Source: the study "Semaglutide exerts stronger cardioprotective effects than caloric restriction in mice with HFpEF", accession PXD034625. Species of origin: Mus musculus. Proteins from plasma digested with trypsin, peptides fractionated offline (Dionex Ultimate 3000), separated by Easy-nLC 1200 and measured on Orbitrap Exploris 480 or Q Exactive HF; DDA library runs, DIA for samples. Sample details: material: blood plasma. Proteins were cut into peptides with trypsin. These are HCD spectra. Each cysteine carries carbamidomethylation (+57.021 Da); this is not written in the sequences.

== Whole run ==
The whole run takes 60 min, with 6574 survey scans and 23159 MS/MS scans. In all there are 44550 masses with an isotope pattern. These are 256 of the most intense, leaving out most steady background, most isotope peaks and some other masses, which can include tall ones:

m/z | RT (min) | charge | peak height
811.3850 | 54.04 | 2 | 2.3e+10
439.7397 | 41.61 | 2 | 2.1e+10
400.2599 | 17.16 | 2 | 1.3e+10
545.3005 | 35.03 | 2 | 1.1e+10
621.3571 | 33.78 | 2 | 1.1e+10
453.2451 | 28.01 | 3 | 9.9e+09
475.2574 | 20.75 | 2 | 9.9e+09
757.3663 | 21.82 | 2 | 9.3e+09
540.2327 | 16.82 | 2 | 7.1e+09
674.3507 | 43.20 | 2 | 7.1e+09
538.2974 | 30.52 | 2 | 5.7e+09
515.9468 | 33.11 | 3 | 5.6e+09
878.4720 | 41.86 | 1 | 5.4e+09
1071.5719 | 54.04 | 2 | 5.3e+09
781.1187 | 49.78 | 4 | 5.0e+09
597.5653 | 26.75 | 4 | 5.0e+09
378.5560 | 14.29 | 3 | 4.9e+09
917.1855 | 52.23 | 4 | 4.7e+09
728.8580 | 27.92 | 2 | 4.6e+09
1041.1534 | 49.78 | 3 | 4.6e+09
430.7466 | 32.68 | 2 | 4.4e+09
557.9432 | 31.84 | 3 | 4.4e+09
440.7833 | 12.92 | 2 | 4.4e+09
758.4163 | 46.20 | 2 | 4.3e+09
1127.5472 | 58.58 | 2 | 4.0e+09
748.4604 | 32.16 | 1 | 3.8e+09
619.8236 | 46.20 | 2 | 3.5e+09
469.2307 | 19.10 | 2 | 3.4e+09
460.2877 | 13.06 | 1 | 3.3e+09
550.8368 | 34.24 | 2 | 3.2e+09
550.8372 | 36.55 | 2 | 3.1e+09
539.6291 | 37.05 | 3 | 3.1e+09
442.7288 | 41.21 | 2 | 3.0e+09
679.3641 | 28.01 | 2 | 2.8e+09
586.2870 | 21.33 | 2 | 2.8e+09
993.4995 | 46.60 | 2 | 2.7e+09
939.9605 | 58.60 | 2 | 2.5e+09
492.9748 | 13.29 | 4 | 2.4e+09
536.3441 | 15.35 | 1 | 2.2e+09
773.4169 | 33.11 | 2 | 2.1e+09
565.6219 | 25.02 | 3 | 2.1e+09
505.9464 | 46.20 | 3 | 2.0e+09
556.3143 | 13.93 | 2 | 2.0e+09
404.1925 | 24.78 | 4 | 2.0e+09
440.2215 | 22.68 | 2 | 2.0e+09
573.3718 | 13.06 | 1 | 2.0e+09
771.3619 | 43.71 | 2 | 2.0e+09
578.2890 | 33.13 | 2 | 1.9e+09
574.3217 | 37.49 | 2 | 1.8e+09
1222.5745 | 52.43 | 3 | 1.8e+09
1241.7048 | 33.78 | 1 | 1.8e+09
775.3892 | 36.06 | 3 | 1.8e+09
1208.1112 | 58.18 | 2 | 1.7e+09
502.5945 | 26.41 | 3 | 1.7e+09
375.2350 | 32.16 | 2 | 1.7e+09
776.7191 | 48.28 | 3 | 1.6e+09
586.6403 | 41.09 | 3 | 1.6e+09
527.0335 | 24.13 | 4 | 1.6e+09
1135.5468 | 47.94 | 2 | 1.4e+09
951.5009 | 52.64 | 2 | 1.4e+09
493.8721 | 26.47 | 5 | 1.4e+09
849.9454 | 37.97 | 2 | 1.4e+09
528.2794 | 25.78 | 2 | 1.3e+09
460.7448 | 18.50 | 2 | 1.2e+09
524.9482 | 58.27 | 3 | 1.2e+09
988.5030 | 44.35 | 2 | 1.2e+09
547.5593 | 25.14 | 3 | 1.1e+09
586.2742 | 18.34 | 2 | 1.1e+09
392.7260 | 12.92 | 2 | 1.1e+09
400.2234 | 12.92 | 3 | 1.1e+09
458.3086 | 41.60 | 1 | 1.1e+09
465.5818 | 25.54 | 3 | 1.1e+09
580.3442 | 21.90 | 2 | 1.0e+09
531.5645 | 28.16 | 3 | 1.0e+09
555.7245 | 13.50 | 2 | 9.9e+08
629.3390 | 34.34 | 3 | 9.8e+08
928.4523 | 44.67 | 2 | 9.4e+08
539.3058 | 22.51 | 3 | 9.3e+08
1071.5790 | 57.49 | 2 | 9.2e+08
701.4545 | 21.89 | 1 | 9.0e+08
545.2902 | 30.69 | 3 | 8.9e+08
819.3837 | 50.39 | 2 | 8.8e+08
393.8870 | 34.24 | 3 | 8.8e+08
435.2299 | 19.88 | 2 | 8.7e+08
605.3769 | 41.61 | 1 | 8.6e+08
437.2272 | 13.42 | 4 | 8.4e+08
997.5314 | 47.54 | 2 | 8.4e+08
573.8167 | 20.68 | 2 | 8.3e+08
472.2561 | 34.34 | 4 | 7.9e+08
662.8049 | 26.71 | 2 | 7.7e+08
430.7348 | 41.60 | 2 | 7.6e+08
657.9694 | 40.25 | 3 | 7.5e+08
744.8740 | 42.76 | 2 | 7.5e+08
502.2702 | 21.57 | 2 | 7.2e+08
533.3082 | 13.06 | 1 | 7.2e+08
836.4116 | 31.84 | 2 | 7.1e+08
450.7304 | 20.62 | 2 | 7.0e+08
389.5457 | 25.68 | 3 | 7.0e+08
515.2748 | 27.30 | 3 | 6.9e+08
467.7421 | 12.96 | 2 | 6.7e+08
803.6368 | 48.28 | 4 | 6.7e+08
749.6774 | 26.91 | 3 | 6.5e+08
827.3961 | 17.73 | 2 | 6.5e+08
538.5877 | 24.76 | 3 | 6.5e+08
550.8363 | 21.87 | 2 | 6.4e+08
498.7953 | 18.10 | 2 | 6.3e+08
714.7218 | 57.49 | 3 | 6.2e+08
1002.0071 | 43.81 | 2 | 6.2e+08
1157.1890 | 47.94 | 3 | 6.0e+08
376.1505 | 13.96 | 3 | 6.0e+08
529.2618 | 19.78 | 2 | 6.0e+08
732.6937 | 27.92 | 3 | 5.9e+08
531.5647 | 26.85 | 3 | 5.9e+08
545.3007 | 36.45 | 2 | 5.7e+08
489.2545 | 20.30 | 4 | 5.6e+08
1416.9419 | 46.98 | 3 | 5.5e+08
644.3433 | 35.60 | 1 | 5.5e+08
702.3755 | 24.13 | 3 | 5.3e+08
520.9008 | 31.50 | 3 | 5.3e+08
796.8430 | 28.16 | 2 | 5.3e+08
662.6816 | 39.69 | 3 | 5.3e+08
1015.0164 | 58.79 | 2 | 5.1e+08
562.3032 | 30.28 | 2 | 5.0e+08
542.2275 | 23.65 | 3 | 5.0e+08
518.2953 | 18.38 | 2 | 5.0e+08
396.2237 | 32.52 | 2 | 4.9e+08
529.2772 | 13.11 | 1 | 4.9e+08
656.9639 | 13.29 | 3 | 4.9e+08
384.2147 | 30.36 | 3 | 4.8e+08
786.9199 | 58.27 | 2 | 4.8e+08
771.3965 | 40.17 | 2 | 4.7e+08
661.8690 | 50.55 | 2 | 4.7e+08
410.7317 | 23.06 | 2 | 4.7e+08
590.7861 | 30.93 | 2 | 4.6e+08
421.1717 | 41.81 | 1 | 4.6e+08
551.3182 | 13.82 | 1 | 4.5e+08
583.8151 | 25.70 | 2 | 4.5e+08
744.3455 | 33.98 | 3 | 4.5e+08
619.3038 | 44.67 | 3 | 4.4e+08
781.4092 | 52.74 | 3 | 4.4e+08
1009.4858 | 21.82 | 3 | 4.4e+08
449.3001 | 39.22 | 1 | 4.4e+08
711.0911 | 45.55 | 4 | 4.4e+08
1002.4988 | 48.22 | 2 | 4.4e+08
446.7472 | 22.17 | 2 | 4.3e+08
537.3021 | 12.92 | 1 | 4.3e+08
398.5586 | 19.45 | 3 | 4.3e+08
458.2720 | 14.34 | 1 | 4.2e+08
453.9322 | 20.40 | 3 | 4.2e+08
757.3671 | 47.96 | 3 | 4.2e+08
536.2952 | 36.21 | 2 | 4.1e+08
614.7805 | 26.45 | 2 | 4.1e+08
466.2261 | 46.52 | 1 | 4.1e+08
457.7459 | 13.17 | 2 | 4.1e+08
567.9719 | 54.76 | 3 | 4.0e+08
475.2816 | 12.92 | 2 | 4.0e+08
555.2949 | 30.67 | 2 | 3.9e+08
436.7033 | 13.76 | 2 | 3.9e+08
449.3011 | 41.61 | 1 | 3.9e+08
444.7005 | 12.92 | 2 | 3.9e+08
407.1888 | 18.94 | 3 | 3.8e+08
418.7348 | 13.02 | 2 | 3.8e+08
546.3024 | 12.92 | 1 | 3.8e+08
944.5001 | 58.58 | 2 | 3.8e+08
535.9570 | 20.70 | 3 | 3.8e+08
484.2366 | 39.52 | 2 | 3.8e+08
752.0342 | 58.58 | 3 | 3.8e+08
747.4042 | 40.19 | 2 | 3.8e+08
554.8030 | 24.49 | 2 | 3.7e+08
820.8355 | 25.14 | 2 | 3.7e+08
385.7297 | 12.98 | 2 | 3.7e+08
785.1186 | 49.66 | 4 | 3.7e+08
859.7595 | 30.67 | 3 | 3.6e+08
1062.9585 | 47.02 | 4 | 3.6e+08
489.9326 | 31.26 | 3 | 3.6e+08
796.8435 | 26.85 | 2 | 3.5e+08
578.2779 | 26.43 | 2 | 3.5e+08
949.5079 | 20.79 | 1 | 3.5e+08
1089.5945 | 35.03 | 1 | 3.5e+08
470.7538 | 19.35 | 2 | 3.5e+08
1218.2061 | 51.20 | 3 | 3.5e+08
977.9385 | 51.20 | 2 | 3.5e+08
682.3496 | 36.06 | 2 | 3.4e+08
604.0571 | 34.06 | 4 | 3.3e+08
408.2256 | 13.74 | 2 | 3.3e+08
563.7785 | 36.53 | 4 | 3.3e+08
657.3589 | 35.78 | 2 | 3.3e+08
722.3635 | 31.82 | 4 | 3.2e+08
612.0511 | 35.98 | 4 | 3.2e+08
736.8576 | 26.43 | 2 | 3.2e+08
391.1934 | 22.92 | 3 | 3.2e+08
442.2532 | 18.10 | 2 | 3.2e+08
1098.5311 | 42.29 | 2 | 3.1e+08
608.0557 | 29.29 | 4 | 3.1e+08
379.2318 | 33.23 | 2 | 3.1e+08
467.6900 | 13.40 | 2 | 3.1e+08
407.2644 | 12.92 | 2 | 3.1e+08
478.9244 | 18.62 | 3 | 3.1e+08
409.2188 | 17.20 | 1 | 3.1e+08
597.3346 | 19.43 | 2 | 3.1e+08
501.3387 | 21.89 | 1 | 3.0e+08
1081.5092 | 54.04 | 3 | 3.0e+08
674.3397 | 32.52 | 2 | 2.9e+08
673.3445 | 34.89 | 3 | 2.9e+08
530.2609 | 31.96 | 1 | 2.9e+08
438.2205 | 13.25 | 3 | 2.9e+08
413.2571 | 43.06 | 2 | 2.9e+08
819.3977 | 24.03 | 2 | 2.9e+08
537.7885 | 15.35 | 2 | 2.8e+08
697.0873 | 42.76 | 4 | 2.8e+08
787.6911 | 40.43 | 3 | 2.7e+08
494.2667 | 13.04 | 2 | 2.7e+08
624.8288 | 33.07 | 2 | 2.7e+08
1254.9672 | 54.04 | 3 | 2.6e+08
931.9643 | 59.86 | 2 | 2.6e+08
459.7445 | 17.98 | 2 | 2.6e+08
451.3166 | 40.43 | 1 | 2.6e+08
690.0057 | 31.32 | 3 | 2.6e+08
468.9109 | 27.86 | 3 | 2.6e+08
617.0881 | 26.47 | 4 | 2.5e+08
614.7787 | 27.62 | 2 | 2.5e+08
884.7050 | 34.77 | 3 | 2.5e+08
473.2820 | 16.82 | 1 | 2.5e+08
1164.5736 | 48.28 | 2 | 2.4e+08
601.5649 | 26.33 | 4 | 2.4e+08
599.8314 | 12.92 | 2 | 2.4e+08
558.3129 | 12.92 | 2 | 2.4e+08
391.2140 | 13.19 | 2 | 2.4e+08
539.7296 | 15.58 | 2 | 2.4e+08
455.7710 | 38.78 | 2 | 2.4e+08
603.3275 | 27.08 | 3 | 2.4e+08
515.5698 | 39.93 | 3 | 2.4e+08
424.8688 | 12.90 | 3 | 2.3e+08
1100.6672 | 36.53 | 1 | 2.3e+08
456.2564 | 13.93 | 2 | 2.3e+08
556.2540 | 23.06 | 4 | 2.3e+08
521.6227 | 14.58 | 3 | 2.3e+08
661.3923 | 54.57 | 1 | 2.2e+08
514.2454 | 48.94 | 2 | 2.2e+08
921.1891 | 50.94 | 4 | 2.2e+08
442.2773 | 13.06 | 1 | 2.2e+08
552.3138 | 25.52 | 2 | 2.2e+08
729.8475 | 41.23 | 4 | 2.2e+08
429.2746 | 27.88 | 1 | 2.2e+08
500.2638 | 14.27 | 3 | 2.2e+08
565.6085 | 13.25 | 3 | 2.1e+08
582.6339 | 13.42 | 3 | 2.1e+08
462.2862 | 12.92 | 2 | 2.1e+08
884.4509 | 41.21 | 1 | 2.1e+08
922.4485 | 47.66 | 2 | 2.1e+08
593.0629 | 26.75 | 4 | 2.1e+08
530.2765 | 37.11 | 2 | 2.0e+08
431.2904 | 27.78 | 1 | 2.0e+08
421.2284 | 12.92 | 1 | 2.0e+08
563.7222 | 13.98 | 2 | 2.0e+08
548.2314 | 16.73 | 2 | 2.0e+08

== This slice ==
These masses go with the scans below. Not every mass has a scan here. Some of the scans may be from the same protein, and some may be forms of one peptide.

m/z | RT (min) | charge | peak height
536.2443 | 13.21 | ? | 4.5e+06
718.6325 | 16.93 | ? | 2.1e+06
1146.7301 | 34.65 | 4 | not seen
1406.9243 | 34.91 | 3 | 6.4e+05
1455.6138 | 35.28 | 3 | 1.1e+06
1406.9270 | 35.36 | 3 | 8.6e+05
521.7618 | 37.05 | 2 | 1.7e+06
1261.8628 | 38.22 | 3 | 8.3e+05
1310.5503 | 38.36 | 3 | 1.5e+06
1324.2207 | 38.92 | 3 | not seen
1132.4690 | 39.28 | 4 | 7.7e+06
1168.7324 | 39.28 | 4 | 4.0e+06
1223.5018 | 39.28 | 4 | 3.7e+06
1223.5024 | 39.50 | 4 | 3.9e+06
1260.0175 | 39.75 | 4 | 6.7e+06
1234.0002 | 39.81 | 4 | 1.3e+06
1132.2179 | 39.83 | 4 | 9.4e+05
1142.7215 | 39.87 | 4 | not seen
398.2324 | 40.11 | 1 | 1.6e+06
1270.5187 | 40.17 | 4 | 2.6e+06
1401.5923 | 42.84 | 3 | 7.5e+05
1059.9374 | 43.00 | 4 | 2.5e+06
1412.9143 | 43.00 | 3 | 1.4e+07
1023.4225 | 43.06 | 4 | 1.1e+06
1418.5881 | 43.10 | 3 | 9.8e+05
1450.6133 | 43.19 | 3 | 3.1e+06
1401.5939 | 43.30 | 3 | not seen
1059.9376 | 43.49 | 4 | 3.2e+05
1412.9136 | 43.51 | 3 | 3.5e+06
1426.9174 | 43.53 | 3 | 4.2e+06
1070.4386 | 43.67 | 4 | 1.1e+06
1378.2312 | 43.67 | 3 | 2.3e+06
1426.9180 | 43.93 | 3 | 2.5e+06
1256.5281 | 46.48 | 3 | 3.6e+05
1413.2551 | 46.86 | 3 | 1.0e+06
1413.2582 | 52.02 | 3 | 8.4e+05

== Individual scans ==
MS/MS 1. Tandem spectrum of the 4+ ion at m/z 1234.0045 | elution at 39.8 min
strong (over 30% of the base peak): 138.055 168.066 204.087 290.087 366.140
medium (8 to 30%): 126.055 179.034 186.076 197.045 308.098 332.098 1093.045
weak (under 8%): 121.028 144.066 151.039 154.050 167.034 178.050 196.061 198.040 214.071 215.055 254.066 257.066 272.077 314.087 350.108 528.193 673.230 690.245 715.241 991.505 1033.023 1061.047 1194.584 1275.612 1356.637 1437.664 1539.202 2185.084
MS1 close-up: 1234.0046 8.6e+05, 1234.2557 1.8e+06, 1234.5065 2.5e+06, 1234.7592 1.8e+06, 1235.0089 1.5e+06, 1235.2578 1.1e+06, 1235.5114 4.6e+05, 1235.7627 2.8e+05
Peak assignments: none
Call: unknown

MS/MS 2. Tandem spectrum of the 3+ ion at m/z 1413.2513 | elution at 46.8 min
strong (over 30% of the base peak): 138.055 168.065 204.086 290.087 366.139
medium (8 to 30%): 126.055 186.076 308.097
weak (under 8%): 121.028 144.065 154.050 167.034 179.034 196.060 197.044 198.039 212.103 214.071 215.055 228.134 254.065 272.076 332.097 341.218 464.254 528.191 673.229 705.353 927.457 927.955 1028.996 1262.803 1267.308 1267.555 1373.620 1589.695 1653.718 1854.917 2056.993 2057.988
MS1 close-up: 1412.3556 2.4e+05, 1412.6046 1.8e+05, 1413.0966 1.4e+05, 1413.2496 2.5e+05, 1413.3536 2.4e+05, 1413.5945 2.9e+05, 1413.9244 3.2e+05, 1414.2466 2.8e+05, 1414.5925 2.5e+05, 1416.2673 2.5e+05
Peak assignments: y4 (464.254) | b2 (228.134) | b3 (341.218) | b12-NH3 (1373.620) | oxonium HexNAc fragment (138.055) | oxonium HexNAc fragment (144.065) | oxonium HexNAc-2H2O (168.065) | oxonium HexNAc-H2O (186.076) | oxonium HexNAc (204.086) | oxonium HexHexNAc (366.139) | oxonium Hex2HexNAc (528.191) | Y0++ (927.457) | Y1++ (1028.996) | Y1 (2056.993) | Y0++ M+1 (927.955) | Y1 M+1 (2057.988)
Call: NLINDYVSNQTQGM[Oxidation]IK plus an N-glycan near 2384 Da; its composition is open [90%]

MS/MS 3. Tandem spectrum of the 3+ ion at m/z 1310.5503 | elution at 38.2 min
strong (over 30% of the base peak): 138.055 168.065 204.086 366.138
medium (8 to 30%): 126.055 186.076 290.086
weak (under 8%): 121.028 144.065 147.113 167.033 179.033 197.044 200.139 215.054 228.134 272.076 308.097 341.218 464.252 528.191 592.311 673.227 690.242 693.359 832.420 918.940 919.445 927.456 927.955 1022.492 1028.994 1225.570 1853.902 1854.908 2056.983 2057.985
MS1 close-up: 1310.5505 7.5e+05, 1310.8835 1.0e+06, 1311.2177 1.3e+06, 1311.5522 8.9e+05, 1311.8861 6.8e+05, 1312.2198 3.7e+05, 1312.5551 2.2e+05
Peak assignments: y1 (147.113) | y4 (464.252) | y5 (592.311) | y6 (693.359) | y9 (1022.492) | b2 (228.134) | b3 (341.218) | b7 (832.420) | b8 (919.445) | a2 (200.139) | oxonium HexNAc fragment (138.055) | oxonium HexNAc fragment (144.065) | oxonium HexNAc-2H2O (168.065) | oxonium HexNAc-H2O (186.076) | oxonium HexNAc (204.086) | oxonium NeuGc-H2O (290.086) | oxonium NeuGc (308.097) | oxonium HexHexNAc (366.138) | oxonium Hex2HexNAc (528.191) | Y0++ (927.456) | Y1++ (1028.994) | Y0 (1853.902) | Y1 (2056.983) | Y0++ M+1 (927.955) | Y0 M+1 (1854.908) | Y1 M+1 (2057.985)
Call: NLINDYVSN[Glycan:HexNAc4Hex4NeuGc2]QTQGM[Oxidation]IK via the M+1 peak [90%]

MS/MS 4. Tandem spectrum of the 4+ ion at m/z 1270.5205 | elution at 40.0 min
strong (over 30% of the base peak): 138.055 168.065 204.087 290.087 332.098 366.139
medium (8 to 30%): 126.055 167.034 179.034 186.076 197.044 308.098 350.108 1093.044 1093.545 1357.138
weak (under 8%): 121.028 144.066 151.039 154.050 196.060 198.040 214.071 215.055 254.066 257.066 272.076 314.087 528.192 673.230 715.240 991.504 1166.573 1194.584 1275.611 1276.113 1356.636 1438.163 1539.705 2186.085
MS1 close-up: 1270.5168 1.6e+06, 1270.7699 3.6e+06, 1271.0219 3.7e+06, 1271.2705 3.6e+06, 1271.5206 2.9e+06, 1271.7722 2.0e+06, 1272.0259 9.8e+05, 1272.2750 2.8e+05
Peak assignments: none
Call: unassigned

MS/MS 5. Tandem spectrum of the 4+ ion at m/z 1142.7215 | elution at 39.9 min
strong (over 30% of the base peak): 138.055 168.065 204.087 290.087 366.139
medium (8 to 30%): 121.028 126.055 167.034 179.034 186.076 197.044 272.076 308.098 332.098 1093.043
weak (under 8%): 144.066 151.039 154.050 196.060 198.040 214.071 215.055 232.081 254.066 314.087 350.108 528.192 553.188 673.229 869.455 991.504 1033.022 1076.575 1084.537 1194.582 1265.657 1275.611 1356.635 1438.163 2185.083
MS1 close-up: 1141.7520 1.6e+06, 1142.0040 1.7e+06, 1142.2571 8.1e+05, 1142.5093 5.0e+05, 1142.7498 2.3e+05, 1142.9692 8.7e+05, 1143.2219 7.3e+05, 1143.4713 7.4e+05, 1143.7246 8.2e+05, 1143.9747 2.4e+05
Peak assignments: none
Call: not identified

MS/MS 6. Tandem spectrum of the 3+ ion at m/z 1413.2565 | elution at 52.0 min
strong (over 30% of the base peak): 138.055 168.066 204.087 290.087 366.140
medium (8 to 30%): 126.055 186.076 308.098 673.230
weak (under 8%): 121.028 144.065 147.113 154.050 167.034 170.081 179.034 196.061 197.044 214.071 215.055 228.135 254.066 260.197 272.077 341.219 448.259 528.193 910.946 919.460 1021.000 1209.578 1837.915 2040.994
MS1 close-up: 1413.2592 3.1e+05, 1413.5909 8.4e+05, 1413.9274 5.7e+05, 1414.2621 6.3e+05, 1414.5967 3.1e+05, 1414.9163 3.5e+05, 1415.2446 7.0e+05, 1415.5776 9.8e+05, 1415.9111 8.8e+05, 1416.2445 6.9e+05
Peak assignments: y1 (147.113) | y2 (260.197) | y4 (448.259) | b2 (228.135) | b3 (341.219) | b8 (919.460) | oxonium HexNAc fragment (138.055) | oxonium HexNAc fragment (144.065) | oxonium HexNAc-2H2O (168.066) | oxonium HexNAc-H2O (186.076) | oxonium HexNAc (204.087) | oxonium NeuGc-H2O (290.087) | oxonium NeuGc (308.098) | oxonium HexHexNAc (366.140) | oxonium Hex2HexNAc (528.193) | Y1++ (1021.000) | Y0 (1837.915) | Y1 (2040.994)
Call: NLINDYVSN[Glycan:HexNAc4Hex6NeuGc2]QTQGMIK via the M+1 peak [90%]

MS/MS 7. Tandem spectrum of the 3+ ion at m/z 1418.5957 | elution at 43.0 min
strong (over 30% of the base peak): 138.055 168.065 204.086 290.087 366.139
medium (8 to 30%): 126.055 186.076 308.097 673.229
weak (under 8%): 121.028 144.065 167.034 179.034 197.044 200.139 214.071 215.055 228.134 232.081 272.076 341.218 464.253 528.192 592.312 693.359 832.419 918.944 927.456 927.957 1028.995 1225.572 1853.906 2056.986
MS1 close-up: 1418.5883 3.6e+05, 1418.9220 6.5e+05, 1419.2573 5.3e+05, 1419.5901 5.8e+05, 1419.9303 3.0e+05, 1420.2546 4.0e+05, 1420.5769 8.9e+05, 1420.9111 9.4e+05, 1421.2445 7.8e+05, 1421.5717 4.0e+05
Peak assignments: y4 (464.253) | y5 (592.312) | y6 (693.359) | b2 (228.134) | b3 (341.218) | b7 (832.419) | a2 (200.139) | oxonium HexNAc fragment (138.055) | oxonium HexNAc fragment (144.065) | oxonium HexNAc-2H2O (168.065) | oxonium HexNAc-H2O (186.076) | oxonium HexNAc (204.086) | oxonium NeuGc-H2O (290.087) | oxonium NeuGc (308.097) | oxonium HexHexNAc (366.139) | oxonium Hex2HexNAc (528.192) | Y0++ (927.456) | Y1++ (1028.995) | Y0 (1853.906) | Y1 (2056.986) | Y0++ M+1 (927.957)
Call: NLINDYVSNQTQGM[Oxidation]IK with an N-glycan of about 2400 Da, composition not settled [90%]

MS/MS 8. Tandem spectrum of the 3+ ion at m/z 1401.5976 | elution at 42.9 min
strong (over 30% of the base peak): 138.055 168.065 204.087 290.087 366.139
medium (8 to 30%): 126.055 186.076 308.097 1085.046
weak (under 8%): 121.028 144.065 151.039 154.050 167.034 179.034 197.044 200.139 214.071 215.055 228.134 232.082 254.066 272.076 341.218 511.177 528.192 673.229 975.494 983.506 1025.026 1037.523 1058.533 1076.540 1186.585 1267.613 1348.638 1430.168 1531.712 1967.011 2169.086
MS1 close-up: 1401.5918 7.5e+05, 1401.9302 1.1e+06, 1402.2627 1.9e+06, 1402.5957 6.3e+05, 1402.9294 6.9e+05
Peak assignments: none
Call: unknown

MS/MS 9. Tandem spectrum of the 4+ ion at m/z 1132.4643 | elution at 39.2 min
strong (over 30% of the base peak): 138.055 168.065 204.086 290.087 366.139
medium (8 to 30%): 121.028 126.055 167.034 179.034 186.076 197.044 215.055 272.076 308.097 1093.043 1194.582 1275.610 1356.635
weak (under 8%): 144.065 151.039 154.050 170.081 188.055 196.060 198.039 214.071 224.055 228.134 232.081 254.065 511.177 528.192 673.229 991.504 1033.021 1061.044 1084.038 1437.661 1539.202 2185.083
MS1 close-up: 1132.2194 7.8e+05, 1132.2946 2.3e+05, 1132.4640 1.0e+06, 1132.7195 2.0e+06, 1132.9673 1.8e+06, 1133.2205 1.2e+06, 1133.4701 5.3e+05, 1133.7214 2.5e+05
Peak assignments: none
Call: none found

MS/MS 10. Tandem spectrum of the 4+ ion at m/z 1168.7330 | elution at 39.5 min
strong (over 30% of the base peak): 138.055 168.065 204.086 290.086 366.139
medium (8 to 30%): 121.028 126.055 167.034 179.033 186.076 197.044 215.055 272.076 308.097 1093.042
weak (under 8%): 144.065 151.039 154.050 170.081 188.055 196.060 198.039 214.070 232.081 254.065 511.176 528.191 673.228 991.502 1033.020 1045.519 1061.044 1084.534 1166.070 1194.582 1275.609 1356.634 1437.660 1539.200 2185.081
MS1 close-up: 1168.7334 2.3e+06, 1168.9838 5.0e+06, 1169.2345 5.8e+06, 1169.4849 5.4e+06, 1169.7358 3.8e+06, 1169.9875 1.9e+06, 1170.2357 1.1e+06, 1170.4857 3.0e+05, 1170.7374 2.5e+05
Peak assignments: none
Call: unidentified

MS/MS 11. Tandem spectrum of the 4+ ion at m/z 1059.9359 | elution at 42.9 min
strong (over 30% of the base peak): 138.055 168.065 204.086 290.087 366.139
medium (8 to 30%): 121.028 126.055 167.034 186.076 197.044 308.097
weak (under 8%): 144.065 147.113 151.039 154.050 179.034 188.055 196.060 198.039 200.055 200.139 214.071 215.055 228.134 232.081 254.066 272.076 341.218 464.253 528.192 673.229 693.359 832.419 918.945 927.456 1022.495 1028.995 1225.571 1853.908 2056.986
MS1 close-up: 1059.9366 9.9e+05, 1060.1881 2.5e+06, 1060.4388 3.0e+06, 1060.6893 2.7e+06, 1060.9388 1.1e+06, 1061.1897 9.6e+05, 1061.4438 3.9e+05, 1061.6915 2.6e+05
Peak assignments: y1 (147.113) | y4 (464.253) | y6 (693.359) | y9 (1022.495) | b2 (228.134) | b3 (341.218) | b7 (832.419) | a2 (200.139) | oxonium HexNAc fragment (138.055) | oxonium HexNAc fragment (144.065) | oxonium HexNAc-2H2O (168.065) | oxonium HexNAc-H2O (186.076) | oxonium HexNAc (204.086) | oxonium NeuGc-H2O (290.087) | oxonium NeuGc (308.097) | oxonium HexHexNAc (366.139) | oxonium Hex2HexNAc (528.192) | Y0++ (927.456) | Y1++ (1028.995) | Y0 (1853.908) | Y1 (2056.986)
Call: NLINDYVSNQTQGM[Oxidation]IK plus an N-glycan near 2383 Da; its composition is open [90%]

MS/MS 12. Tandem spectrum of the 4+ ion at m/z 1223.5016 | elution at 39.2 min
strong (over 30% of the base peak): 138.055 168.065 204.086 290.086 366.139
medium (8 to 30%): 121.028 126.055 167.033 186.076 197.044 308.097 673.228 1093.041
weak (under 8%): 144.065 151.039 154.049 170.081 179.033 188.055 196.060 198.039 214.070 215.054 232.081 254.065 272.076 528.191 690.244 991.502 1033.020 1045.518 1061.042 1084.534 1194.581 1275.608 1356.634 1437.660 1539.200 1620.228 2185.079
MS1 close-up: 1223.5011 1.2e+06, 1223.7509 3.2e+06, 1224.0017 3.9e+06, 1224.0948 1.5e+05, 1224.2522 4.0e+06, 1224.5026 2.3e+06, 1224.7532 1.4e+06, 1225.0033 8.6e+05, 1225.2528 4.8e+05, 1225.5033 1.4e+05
Peak assignments: none
Call: no peptide assigned

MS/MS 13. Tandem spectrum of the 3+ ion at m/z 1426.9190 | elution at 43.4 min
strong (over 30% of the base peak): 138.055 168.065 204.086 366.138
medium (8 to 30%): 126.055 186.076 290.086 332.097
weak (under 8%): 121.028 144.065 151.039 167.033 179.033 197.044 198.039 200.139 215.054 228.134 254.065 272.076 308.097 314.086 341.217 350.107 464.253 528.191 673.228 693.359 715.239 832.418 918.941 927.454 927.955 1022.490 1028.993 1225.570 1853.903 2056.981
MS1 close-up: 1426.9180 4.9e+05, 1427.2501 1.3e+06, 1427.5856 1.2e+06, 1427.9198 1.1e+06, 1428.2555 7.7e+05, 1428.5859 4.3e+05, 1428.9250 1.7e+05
Peak assignments: y4 (464.253) | y6 (693.359) | y9 (1022.490) | b2 (228.134) | b3 (341.217) | b7 (832.418) | a2 (200.139) | oxonium HexNAc fragment (138.055) | oxonium HexNAc fragment (144.065) | oxonium HexNAc-2H2O (168.065) | oxonium HexNAc-H2O (186.076) | oxonium HexNAc (204.086) | oxonium HexHexNAc (366.138) | oxonium Hex2HexNAc (528.191) | Y0++ (927.454) | Y1++ (1028.993) | Y0 (1853.903) | Y1 (2056.981) | Y0++ M+1 (927.955)
Call: NLINDYVSNQTQGM[Oxidation]IK with an N-glycan of about 2425 Da, composition not settled [90%]

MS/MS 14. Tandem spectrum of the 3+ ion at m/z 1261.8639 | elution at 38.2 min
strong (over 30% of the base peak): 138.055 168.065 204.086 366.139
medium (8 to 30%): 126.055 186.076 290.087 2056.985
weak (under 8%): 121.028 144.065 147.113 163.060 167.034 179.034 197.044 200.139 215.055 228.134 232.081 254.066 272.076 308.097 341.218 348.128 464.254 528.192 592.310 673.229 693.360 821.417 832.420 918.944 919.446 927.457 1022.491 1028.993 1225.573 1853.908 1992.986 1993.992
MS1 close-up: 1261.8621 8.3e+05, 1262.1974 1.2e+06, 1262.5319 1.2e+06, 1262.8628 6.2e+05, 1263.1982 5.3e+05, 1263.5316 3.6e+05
Peak assignments: y1 (147.113) | y4 (464.254) | y5 (592.310) | y6 (693.360) | y7 (821.417) | y9 (1022.491) | b2 (228.134) | b3 (341.218) | b7 (832.420) | b8 (919.446) | a2 (200.139) | oxonium HexNAc fragment (138.055) | oxonium HexNAc fragment (144.065) | oxonium HexNAc-2H2O (168.065) | oxonium HexNAc-H2O (186.076) | oxonium HexNAc (204.086) | oxonium NeuGc-H2O (290.087) | oxonium NeuGc (308.097) | oxonium HexHexNAc (366.139) | oxonium Hex2HexNAc (528.192) | Y0++ (927.457) | Y1++ (1028.993) | Y0 (1853.908) | Y1 (2056.985)
Call: NLINDYVSN[Glycan:HexNAc4Hex5NeuGc1]QTQGM[Oxidation]IK [90%]

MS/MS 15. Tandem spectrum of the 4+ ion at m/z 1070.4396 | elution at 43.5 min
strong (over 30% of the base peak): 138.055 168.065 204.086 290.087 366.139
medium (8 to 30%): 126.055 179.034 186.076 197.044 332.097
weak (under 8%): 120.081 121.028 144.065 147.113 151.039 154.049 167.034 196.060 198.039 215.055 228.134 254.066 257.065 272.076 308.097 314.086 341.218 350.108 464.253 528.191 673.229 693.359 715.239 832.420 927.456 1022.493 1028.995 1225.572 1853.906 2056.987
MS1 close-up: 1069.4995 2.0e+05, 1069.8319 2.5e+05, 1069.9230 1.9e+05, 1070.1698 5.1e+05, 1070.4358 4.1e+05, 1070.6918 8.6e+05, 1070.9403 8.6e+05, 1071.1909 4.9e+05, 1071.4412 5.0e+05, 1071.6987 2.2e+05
Peak assignments: y1 (147.113) | y4 (464.253) | y6 (693.359) | y9 (1022.493) | b2 (228.134) | b3 (341.218) | b7 (832.420) | oxonium HexNAc fragment (138.055) | oxonium HexNAc fragment (144.065) | oxonium HexNAc-2H2O (168.065) | oxonium HexNAc-H2O (186.076) | oxonium HexNAc (204.086) | oxonium HexHexNAc (366.139) | oxonium Hex2HexNAc (528.191) | Y0++ (927.456) | Y1++ (1028.995) | Y0 (1853.906) | Y1 (2056.987)
Call: NLINDYVSNQTQGM[Oxidation]IK, glycosylated (about 2425 Da of glycan, composition uncertain) [90%]

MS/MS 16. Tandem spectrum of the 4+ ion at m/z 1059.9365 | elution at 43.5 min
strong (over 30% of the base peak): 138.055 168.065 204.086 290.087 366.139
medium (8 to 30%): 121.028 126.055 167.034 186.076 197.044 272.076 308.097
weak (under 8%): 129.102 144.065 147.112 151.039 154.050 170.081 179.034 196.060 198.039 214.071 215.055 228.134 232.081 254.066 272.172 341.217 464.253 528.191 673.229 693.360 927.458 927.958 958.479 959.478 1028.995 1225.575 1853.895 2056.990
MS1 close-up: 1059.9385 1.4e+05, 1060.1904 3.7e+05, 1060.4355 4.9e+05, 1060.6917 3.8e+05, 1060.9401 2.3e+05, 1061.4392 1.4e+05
Peak assignments: y1 (147.112) | y4 (464.253) | y6 (693.360) | b2 (228.134) | b3 (341.217) | y1-H2O (129.102) | oxonium HexNAc fragment (138.055) | oxonium HexNAc fragment (144.065) | oxonium HexNAc-2H2O (168.065) | oxonium HexNAc-H2O (186.076) | oxonium HexNAc (204.086) | oxonium NeuGc-H2O (290.087) | oxonium NeuGc (308.097) | oxonium HexHexNAc (366.139) | oxonium Hex2HexNAc (528.191) | Y0++ (927.458) | Y1++ (1028.995) | Y0 (1853.895) | Y1 (2056.990) | Y0++ M+1 (927.958)
Call: NLINDYVSNQTQGM[Oxidation]IK plus an N-glycan near 2383 Da; its composition is open [90%]

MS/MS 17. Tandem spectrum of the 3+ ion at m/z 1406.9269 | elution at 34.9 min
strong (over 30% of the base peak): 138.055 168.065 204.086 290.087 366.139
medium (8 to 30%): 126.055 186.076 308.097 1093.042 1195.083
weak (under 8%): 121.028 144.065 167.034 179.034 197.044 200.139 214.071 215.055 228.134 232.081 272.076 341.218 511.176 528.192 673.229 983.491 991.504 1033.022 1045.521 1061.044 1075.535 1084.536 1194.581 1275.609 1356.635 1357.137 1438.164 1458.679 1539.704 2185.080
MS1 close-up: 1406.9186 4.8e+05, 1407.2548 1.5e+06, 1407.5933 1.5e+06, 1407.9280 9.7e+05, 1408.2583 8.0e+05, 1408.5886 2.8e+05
Peak assignments: none
Call: unassigned

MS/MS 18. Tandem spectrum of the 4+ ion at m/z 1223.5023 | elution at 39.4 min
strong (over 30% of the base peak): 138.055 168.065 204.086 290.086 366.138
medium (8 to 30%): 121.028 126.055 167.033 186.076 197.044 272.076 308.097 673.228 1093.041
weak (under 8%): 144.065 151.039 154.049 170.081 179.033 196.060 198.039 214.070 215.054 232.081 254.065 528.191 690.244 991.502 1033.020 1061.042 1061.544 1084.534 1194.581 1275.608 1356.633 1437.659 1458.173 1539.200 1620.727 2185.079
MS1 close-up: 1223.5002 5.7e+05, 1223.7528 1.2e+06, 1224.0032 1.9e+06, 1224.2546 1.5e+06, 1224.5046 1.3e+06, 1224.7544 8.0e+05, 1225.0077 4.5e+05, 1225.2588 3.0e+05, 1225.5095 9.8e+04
Peak assignments: none
Call: no peptide assigned

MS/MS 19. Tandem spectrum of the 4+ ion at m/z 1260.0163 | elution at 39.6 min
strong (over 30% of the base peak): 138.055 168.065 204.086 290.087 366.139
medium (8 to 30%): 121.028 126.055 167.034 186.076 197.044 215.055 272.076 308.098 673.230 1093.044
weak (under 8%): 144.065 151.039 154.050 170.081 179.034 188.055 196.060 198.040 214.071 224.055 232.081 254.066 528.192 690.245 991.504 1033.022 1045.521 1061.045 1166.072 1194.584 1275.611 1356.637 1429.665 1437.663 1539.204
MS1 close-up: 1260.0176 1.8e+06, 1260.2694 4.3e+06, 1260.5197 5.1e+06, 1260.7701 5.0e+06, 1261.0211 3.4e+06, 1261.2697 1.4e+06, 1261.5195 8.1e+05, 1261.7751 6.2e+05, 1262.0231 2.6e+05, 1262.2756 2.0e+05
Peak assignments: none
Call: no reliable match

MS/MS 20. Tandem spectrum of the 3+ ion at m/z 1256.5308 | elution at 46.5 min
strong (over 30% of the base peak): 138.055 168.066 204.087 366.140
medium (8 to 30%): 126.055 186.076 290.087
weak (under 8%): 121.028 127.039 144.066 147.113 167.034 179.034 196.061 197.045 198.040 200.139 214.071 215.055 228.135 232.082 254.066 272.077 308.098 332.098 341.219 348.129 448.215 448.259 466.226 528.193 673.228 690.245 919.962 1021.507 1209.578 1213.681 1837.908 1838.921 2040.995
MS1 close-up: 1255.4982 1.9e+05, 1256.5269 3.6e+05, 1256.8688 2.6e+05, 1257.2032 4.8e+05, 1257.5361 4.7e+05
Peak assignments: y1 (147.113) | y4 (448.259) | b2 (228.135) | b3 (341.219) | a2 (200.139) | oxonium HexNAc fragment (138.055) | oxonium HexNAc fragment (144.066) | oxonium HexNAc-2H2O (168.066) | oxonium HexNAc-H2O (186.076) | oxonium HexNAc (204.087) | oxonium NeuGc-H2O (290.087) | oxonium NeuGc (308.098) | oxonium HexHexNAc (366.140) | oxonium Hex2HexNAc (528.193) | Y0 (1837.908) | Y1 (2040.995) | Y0 M+1 (1838.921)
Call: NLINDYVSN[Glycan:HexNAc4Hex5NeuGc1]QTQGMIK [90%]

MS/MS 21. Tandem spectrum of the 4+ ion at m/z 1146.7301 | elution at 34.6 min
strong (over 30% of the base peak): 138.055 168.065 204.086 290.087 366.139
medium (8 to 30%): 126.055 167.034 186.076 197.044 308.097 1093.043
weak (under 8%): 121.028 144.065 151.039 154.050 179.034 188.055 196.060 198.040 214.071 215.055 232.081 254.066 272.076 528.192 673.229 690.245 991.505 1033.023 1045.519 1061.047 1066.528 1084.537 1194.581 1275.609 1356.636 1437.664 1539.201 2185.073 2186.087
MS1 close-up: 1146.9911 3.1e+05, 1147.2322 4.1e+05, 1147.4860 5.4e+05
Peak assignments: none
Call: unassigned

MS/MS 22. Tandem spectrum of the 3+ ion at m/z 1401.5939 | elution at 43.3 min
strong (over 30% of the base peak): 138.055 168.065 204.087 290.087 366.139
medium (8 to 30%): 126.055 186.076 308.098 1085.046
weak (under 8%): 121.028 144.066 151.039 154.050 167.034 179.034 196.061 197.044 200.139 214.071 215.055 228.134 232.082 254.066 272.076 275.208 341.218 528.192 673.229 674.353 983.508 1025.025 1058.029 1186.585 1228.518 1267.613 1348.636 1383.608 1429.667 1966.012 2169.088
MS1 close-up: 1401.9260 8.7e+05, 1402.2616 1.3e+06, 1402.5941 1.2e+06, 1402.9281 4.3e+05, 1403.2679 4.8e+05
Peak assignments: none
Call: unknown

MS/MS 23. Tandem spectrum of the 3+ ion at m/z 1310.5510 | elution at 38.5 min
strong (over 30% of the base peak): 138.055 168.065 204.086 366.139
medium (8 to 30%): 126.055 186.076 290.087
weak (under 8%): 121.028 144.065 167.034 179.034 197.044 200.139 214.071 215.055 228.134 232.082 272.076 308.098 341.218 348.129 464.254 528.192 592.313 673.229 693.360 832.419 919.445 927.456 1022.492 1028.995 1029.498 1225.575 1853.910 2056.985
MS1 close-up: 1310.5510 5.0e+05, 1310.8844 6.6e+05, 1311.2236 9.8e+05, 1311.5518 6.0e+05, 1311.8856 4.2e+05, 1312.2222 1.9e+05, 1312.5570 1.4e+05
Peak assignments: y4 (464.254) | y5 (592.313) | y6 (693.360) | y9 (1022.492) | b2 (228.134) | b3 (341.218) | b7 (832.419) | b8 (919.445) | a2 (200.139) | oxonium HexNAc fragment (138.055) | oxonium HexNAc fragment (144.065) | oxonium HexNAc-2H2O (168.065) | oxonium HexNAc-H2O (186.076) | oxonium HexNAc (204.086) | oxonium NeuGc-H2O (290.087) | oxonium NeuGc (308.098) | oxonium HexHexNAc (366.139) | oxonium Hex2HexNAc (528.192) | Y0++ (927.456) | Y1++ (1028.995) | Y0 (1853.910) | Y1 (2056.985) | Y1++ M+1 (1029.498)
Call: NLINDYVSN[Glycan:HexNAc4Hex4NeuGc2]QTQGM[Oxidation]IK via the M+1 peak [90%]

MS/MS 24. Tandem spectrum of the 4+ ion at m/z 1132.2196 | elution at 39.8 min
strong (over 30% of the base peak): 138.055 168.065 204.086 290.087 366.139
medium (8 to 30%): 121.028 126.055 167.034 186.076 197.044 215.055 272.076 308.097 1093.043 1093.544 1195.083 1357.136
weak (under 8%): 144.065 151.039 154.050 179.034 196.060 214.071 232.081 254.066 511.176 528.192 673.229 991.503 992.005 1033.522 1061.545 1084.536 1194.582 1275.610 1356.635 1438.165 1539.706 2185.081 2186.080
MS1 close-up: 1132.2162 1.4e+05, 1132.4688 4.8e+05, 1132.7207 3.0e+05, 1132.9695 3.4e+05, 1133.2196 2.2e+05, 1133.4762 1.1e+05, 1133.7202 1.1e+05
Peak assignments: none
Call: no peptide assigned

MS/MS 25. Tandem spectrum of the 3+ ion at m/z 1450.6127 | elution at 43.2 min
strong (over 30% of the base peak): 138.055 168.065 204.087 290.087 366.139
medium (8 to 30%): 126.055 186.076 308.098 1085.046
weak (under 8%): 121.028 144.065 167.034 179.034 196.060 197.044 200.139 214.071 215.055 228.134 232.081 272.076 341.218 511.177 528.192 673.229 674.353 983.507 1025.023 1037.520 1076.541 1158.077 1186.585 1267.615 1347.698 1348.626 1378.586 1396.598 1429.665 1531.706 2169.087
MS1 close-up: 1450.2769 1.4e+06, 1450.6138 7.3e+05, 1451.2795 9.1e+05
Peak assignments: none
Call: none found

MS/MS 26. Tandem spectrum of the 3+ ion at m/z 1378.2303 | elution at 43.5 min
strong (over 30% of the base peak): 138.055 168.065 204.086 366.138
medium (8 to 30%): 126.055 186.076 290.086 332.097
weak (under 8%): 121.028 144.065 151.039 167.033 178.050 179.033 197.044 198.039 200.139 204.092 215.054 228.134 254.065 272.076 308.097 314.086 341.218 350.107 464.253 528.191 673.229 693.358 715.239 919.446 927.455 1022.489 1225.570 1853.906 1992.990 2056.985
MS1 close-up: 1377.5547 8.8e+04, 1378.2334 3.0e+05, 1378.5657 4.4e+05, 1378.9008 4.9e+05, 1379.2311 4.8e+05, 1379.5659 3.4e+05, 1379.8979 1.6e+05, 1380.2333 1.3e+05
Peak assignments: y4 (464.253) | y6 (693.358) | y9 (1022.489) | b2 (228.134) | b3 (341.218) | b8 (919.446) | a2 (200.139) | oxonium HexNAc fragment (138.055) | oxonium HexNAc fragment (144.065) | oxonium HexNAc-2H2O (168.065) | oxonium HexNAc-H2O (186.076) | oxonium HexNAc (204.086) | oxonium NeuGc-H2O (290.086) | oxonium NeuGc (308.097) | oxonium HexHexNAc (366.138) | oxonium Hex2HexNAc (528.191) | Y0++ (927.455) | Y0 (1853.906) | Y1 (2056.985)
Call: NLINDYVSN[Glycan:HexNAc5Hex4NeuGc2]QTQGM[Oxidation]IK via the M+1 peak [90%]

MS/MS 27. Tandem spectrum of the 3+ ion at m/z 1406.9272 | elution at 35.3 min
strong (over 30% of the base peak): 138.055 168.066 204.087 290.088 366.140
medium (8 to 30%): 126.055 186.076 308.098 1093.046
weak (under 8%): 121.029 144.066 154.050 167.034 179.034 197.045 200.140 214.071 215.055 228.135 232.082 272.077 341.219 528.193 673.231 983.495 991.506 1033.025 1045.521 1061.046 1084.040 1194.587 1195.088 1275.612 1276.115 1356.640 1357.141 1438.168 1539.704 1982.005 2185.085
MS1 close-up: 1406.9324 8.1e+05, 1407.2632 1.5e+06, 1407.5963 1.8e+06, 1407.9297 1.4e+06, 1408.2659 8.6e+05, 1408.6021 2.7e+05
Peak assignments: none
Call: unidentified

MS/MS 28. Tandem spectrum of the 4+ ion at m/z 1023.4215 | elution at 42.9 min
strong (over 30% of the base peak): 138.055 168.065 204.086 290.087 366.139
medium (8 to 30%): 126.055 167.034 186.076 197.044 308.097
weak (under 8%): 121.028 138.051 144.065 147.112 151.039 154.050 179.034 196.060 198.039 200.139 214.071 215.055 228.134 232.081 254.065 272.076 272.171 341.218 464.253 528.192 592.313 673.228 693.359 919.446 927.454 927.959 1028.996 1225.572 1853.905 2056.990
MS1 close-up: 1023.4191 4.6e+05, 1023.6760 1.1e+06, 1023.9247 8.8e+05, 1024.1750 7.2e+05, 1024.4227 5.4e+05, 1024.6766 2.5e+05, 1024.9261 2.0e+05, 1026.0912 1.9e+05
Peak assignments: y1 (147.112) | y4 (464.253) | y5 (592.313) | y6 (693.359) | b2 (228.134) | b3 (341.218) | b8 (919.446) | a2 (200.139) | oxonium HexNAc fragment (138.055) | oxonium HexNAc fragment (144.065) | oxonium HexNAc-2H2O (168.065) | oxonium HexNAc-H2O (186.076) | oxonium HexNAc (204.086) | oxonium NeuGc-H2O (290.087) | oxonium NeuGc (308.097) | oxonium HexHexNAc (366.139) | oxonium Hex2HexNAc (528.192) | Y0++ (927.454) | Y1++ (1028.996) | Y0 (1853.905) | Y1 (2056.990) | Y0++ M+1 (927.959)
Call: NLINDYVSN[Glycan:HexNAc4Hex5NeuGc2]QTQGM[Oxidation]IK [90%]

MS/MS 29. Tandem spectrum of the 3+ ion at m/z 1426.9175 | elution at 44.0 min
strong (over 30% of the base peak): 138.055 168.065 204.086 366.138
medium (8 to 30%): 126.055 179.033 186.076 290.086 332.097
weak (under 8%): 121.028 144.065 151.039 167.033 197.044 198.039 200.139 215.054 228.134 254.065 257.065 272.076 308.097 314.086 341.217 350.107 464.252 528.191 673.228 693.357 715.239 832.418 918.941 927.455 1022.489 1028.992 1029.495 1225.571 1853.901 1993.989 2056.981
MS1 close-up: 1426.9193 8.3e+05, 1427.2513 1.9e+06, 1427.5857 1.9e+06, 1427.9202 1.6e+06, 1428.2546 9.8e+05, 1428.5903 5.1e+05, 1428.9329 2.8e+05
Peak assignments: y4 (464.252) | y6 (693.357) | y9 (1022.489) | b2 (228.134) | b3 (341.217) | b7 (832.418) | a2 (200.139) | oxonium HexNAc fragment (138.055) | oxonium HexNAc fragment (144.065) | oxonium HexNAc-2H2O (168.065) | oxonium HexNAc-H2O (186.076) | oxonium HexNAc (204.086) | oxonium HexHexNAc (366.138) | oxonium Hex2HexNAc (528.191) | Y0++ (927.455) | Y1++ (1028.992) | Y0 (1853.901) | Y1 (2056.981) | Y1++ M+1 (1029.495)
Call: NLINDYVSNQTQGM[Oxidation]IK, glycosylated (about 2425 Da of glycan, composition uncertain) [90%]

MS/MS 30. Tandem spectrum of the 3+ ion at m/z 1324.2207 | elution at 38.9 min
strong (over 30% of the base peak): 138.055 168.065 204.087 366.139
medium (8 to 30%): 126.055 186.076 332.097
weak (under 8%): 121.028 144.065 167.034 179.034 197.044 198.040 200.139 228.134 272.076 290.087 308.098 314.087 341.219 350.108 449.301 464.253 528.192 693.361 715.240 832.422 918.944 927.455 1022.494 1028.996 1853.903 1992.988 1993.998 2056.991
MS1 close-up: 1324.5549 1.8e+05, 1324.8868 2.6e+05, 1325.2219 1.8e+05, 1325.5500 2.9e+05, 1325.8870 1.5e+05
Peak assignments: y4 (464.253) | y6 (693.361) | y9 (1022.494) | b2 (228.134) | b3 (341.219) | b7 (832.422) | a2 (200.139) | oxonium HexNAc fragment (138.055) | oxonium HexNAc fragment (144.065) | oxonium HexNAc-2H2O (168.065) | oxonium HexNAc-H2O (186.076) | oxonium HexNAc (204.087) | oxonium HexHexNAc (366.139) | oxonium Hex2HexNAc (528.192) | Y0++ (927.455) | Y1++ (1028.996) | Y0 (1853.903) | Y1 (2056.991)
Call: NLINDYVSNQTQGM[Oxidation]IK carrying about 2117 Da of N-glycan of unsettled composition [90%]

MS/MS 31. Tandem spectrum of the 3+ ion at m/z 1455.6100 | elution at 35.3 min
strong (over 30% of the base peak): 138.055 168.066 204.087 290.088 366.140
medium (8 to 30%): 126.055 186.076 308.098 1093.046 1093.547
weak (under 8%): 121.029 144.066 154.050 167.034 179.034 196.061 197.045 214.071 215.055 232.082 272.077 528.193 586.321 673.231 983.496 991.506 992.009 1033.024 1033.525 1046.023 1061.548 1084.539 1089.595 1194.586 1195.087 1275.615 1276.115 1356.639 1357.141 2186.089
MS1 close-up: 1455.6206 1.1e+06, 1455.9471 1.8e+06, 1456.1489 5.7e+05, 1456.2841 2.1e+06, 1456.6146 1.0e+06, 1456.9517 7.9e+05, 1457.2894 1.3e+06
Peak assignments: none
Call: no confident match

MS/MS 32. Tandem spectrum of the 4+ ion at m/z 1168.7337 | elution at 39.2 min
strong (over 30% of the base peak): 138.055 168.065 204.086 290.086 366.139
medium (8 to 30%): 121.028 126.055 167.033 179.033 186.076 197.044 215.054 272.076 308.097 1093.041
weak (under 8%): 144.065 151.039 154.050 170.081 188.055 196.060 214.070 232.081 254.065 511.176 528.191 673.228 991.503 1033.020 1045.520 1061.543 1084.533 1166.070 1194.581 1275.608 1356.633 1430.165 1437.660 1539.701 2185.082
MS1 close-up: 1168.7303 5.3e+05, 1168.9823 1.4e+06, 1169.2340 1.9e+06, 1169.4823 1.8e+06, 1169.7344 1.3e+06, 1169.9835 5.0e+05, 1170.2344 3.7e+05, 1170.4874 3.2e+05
Peak assignments: none
Call: unknown

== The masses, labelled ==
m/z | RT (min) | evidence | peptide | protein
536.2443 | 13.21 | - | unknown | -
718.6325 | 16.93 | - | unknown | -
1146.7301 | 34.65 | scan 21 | unknown | -
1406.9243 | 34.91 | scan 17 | unknown | -
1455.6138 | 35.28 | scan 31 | unknown | -
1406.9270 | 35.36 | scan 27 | unknown | -
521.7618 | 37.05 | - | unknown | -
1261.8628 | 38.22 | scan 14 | NLINDYVSN[Glycan:HexNAc4Hex5NeuGc1]QTQGM[Oxidation]IK | Serpina3k
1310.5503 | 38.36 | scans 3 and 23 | NLINDYVSN[Glycan:HexNAc4Hex4NeuGc2]QTQGM[Oxidation]IK via the M+1 peak | Serpina3k
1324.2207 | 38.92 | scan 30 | NLINDYVSNQTQGM[Oxidation]IK with an N-glycan of about 2117 Da, composition not settled | Serpina3k
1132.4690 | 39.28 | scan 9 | unknown | -
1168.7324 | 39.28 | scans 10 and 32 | unknown | -
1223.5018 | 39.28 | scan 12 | unknown | -
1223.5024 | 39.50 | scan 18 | unknown | -
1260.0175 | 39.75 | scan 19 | unknown | -
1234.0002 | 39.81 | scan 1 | unknown | -
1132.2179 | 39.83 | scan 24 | unknown | -
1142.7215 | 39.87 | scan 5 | unknown | -
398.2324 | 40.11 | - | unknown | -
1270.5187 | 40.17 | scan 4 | unknown | -
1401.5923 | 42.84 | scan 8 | unknown | -
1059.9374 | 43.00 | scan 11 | NLINDYVSNQTQGM[Oxidation]IK, glycosylated (about 2383 Da of glycan, composition uncertain) | Serpina3k
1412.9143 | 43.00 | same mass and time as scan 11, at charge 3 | NLINDYVSNQTQGM[Oxidation]IK, glycosylated (about 2383 Da of glycan, composition uncertain) | Serpina3k
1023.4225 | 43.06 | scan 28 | NLINDYVSN[Glycan:HexNAc4Hex5NeuGc2]QTQGM[Oxidation]IK | Serpina3k
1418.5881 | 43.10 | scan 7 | NLINDYVSNQTQGM[Oxidation]IK plus an N-glycan near 2400 Da; its composition is open | Serpina3k
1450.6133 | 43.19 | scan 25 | unknown | -
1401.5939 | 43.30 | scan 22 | unknown | -
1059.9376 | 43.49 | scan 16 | NLINDYVSNQTQGM[Oxidation]IK plus an N-glycan near 2383 Da; its composition is open | Serpina3k
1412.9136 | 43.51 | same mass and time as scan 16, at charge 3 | NLINDYVSNQTQGM[Oxidation]IK carrying about 2383 Da of N-glycan of unsettled composition | Serpina3k
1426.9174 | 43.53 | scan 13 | NLINDYVSNQTQGM[Oxidation]IK plus an N-glycan near 2425 Da; its composition is open | Serpina3k
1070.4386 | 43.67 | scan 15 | NLINDYVSNQTQGM[Oxidation]IK, glycosylated (about 2425 Da of glycan, composition uncertain) | Serpina3k
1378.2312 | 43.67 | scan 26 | NLINDYVSN[Glycan:HexNAc5Hex4NeuGc2]QTQGM[Oxidation]IK via the M+1 peak | Serpina3k
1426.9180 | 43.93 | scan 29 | NLINDYVSNQTQGM[Oxidation]IK carrying about 2425 Da of N-glycan of unsettled composition | Serpina3k
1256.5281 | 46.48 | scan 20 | NLINDYVSN[Glycan:HexNAc4Hex5NeuGc1]QTQGMIK | Serpina3k
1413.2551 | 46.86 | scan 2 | NLINDYVSNQTQGM[Oxidation]IK carrying about 2384 Da of N-glycan of unsettled composition | Serpina3k
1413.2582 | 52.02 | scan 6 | NLINDYVSN[Glycan:HexNAc4Hex6NeuGc2]QTQGMIK via the M+1 peak | Serpina3k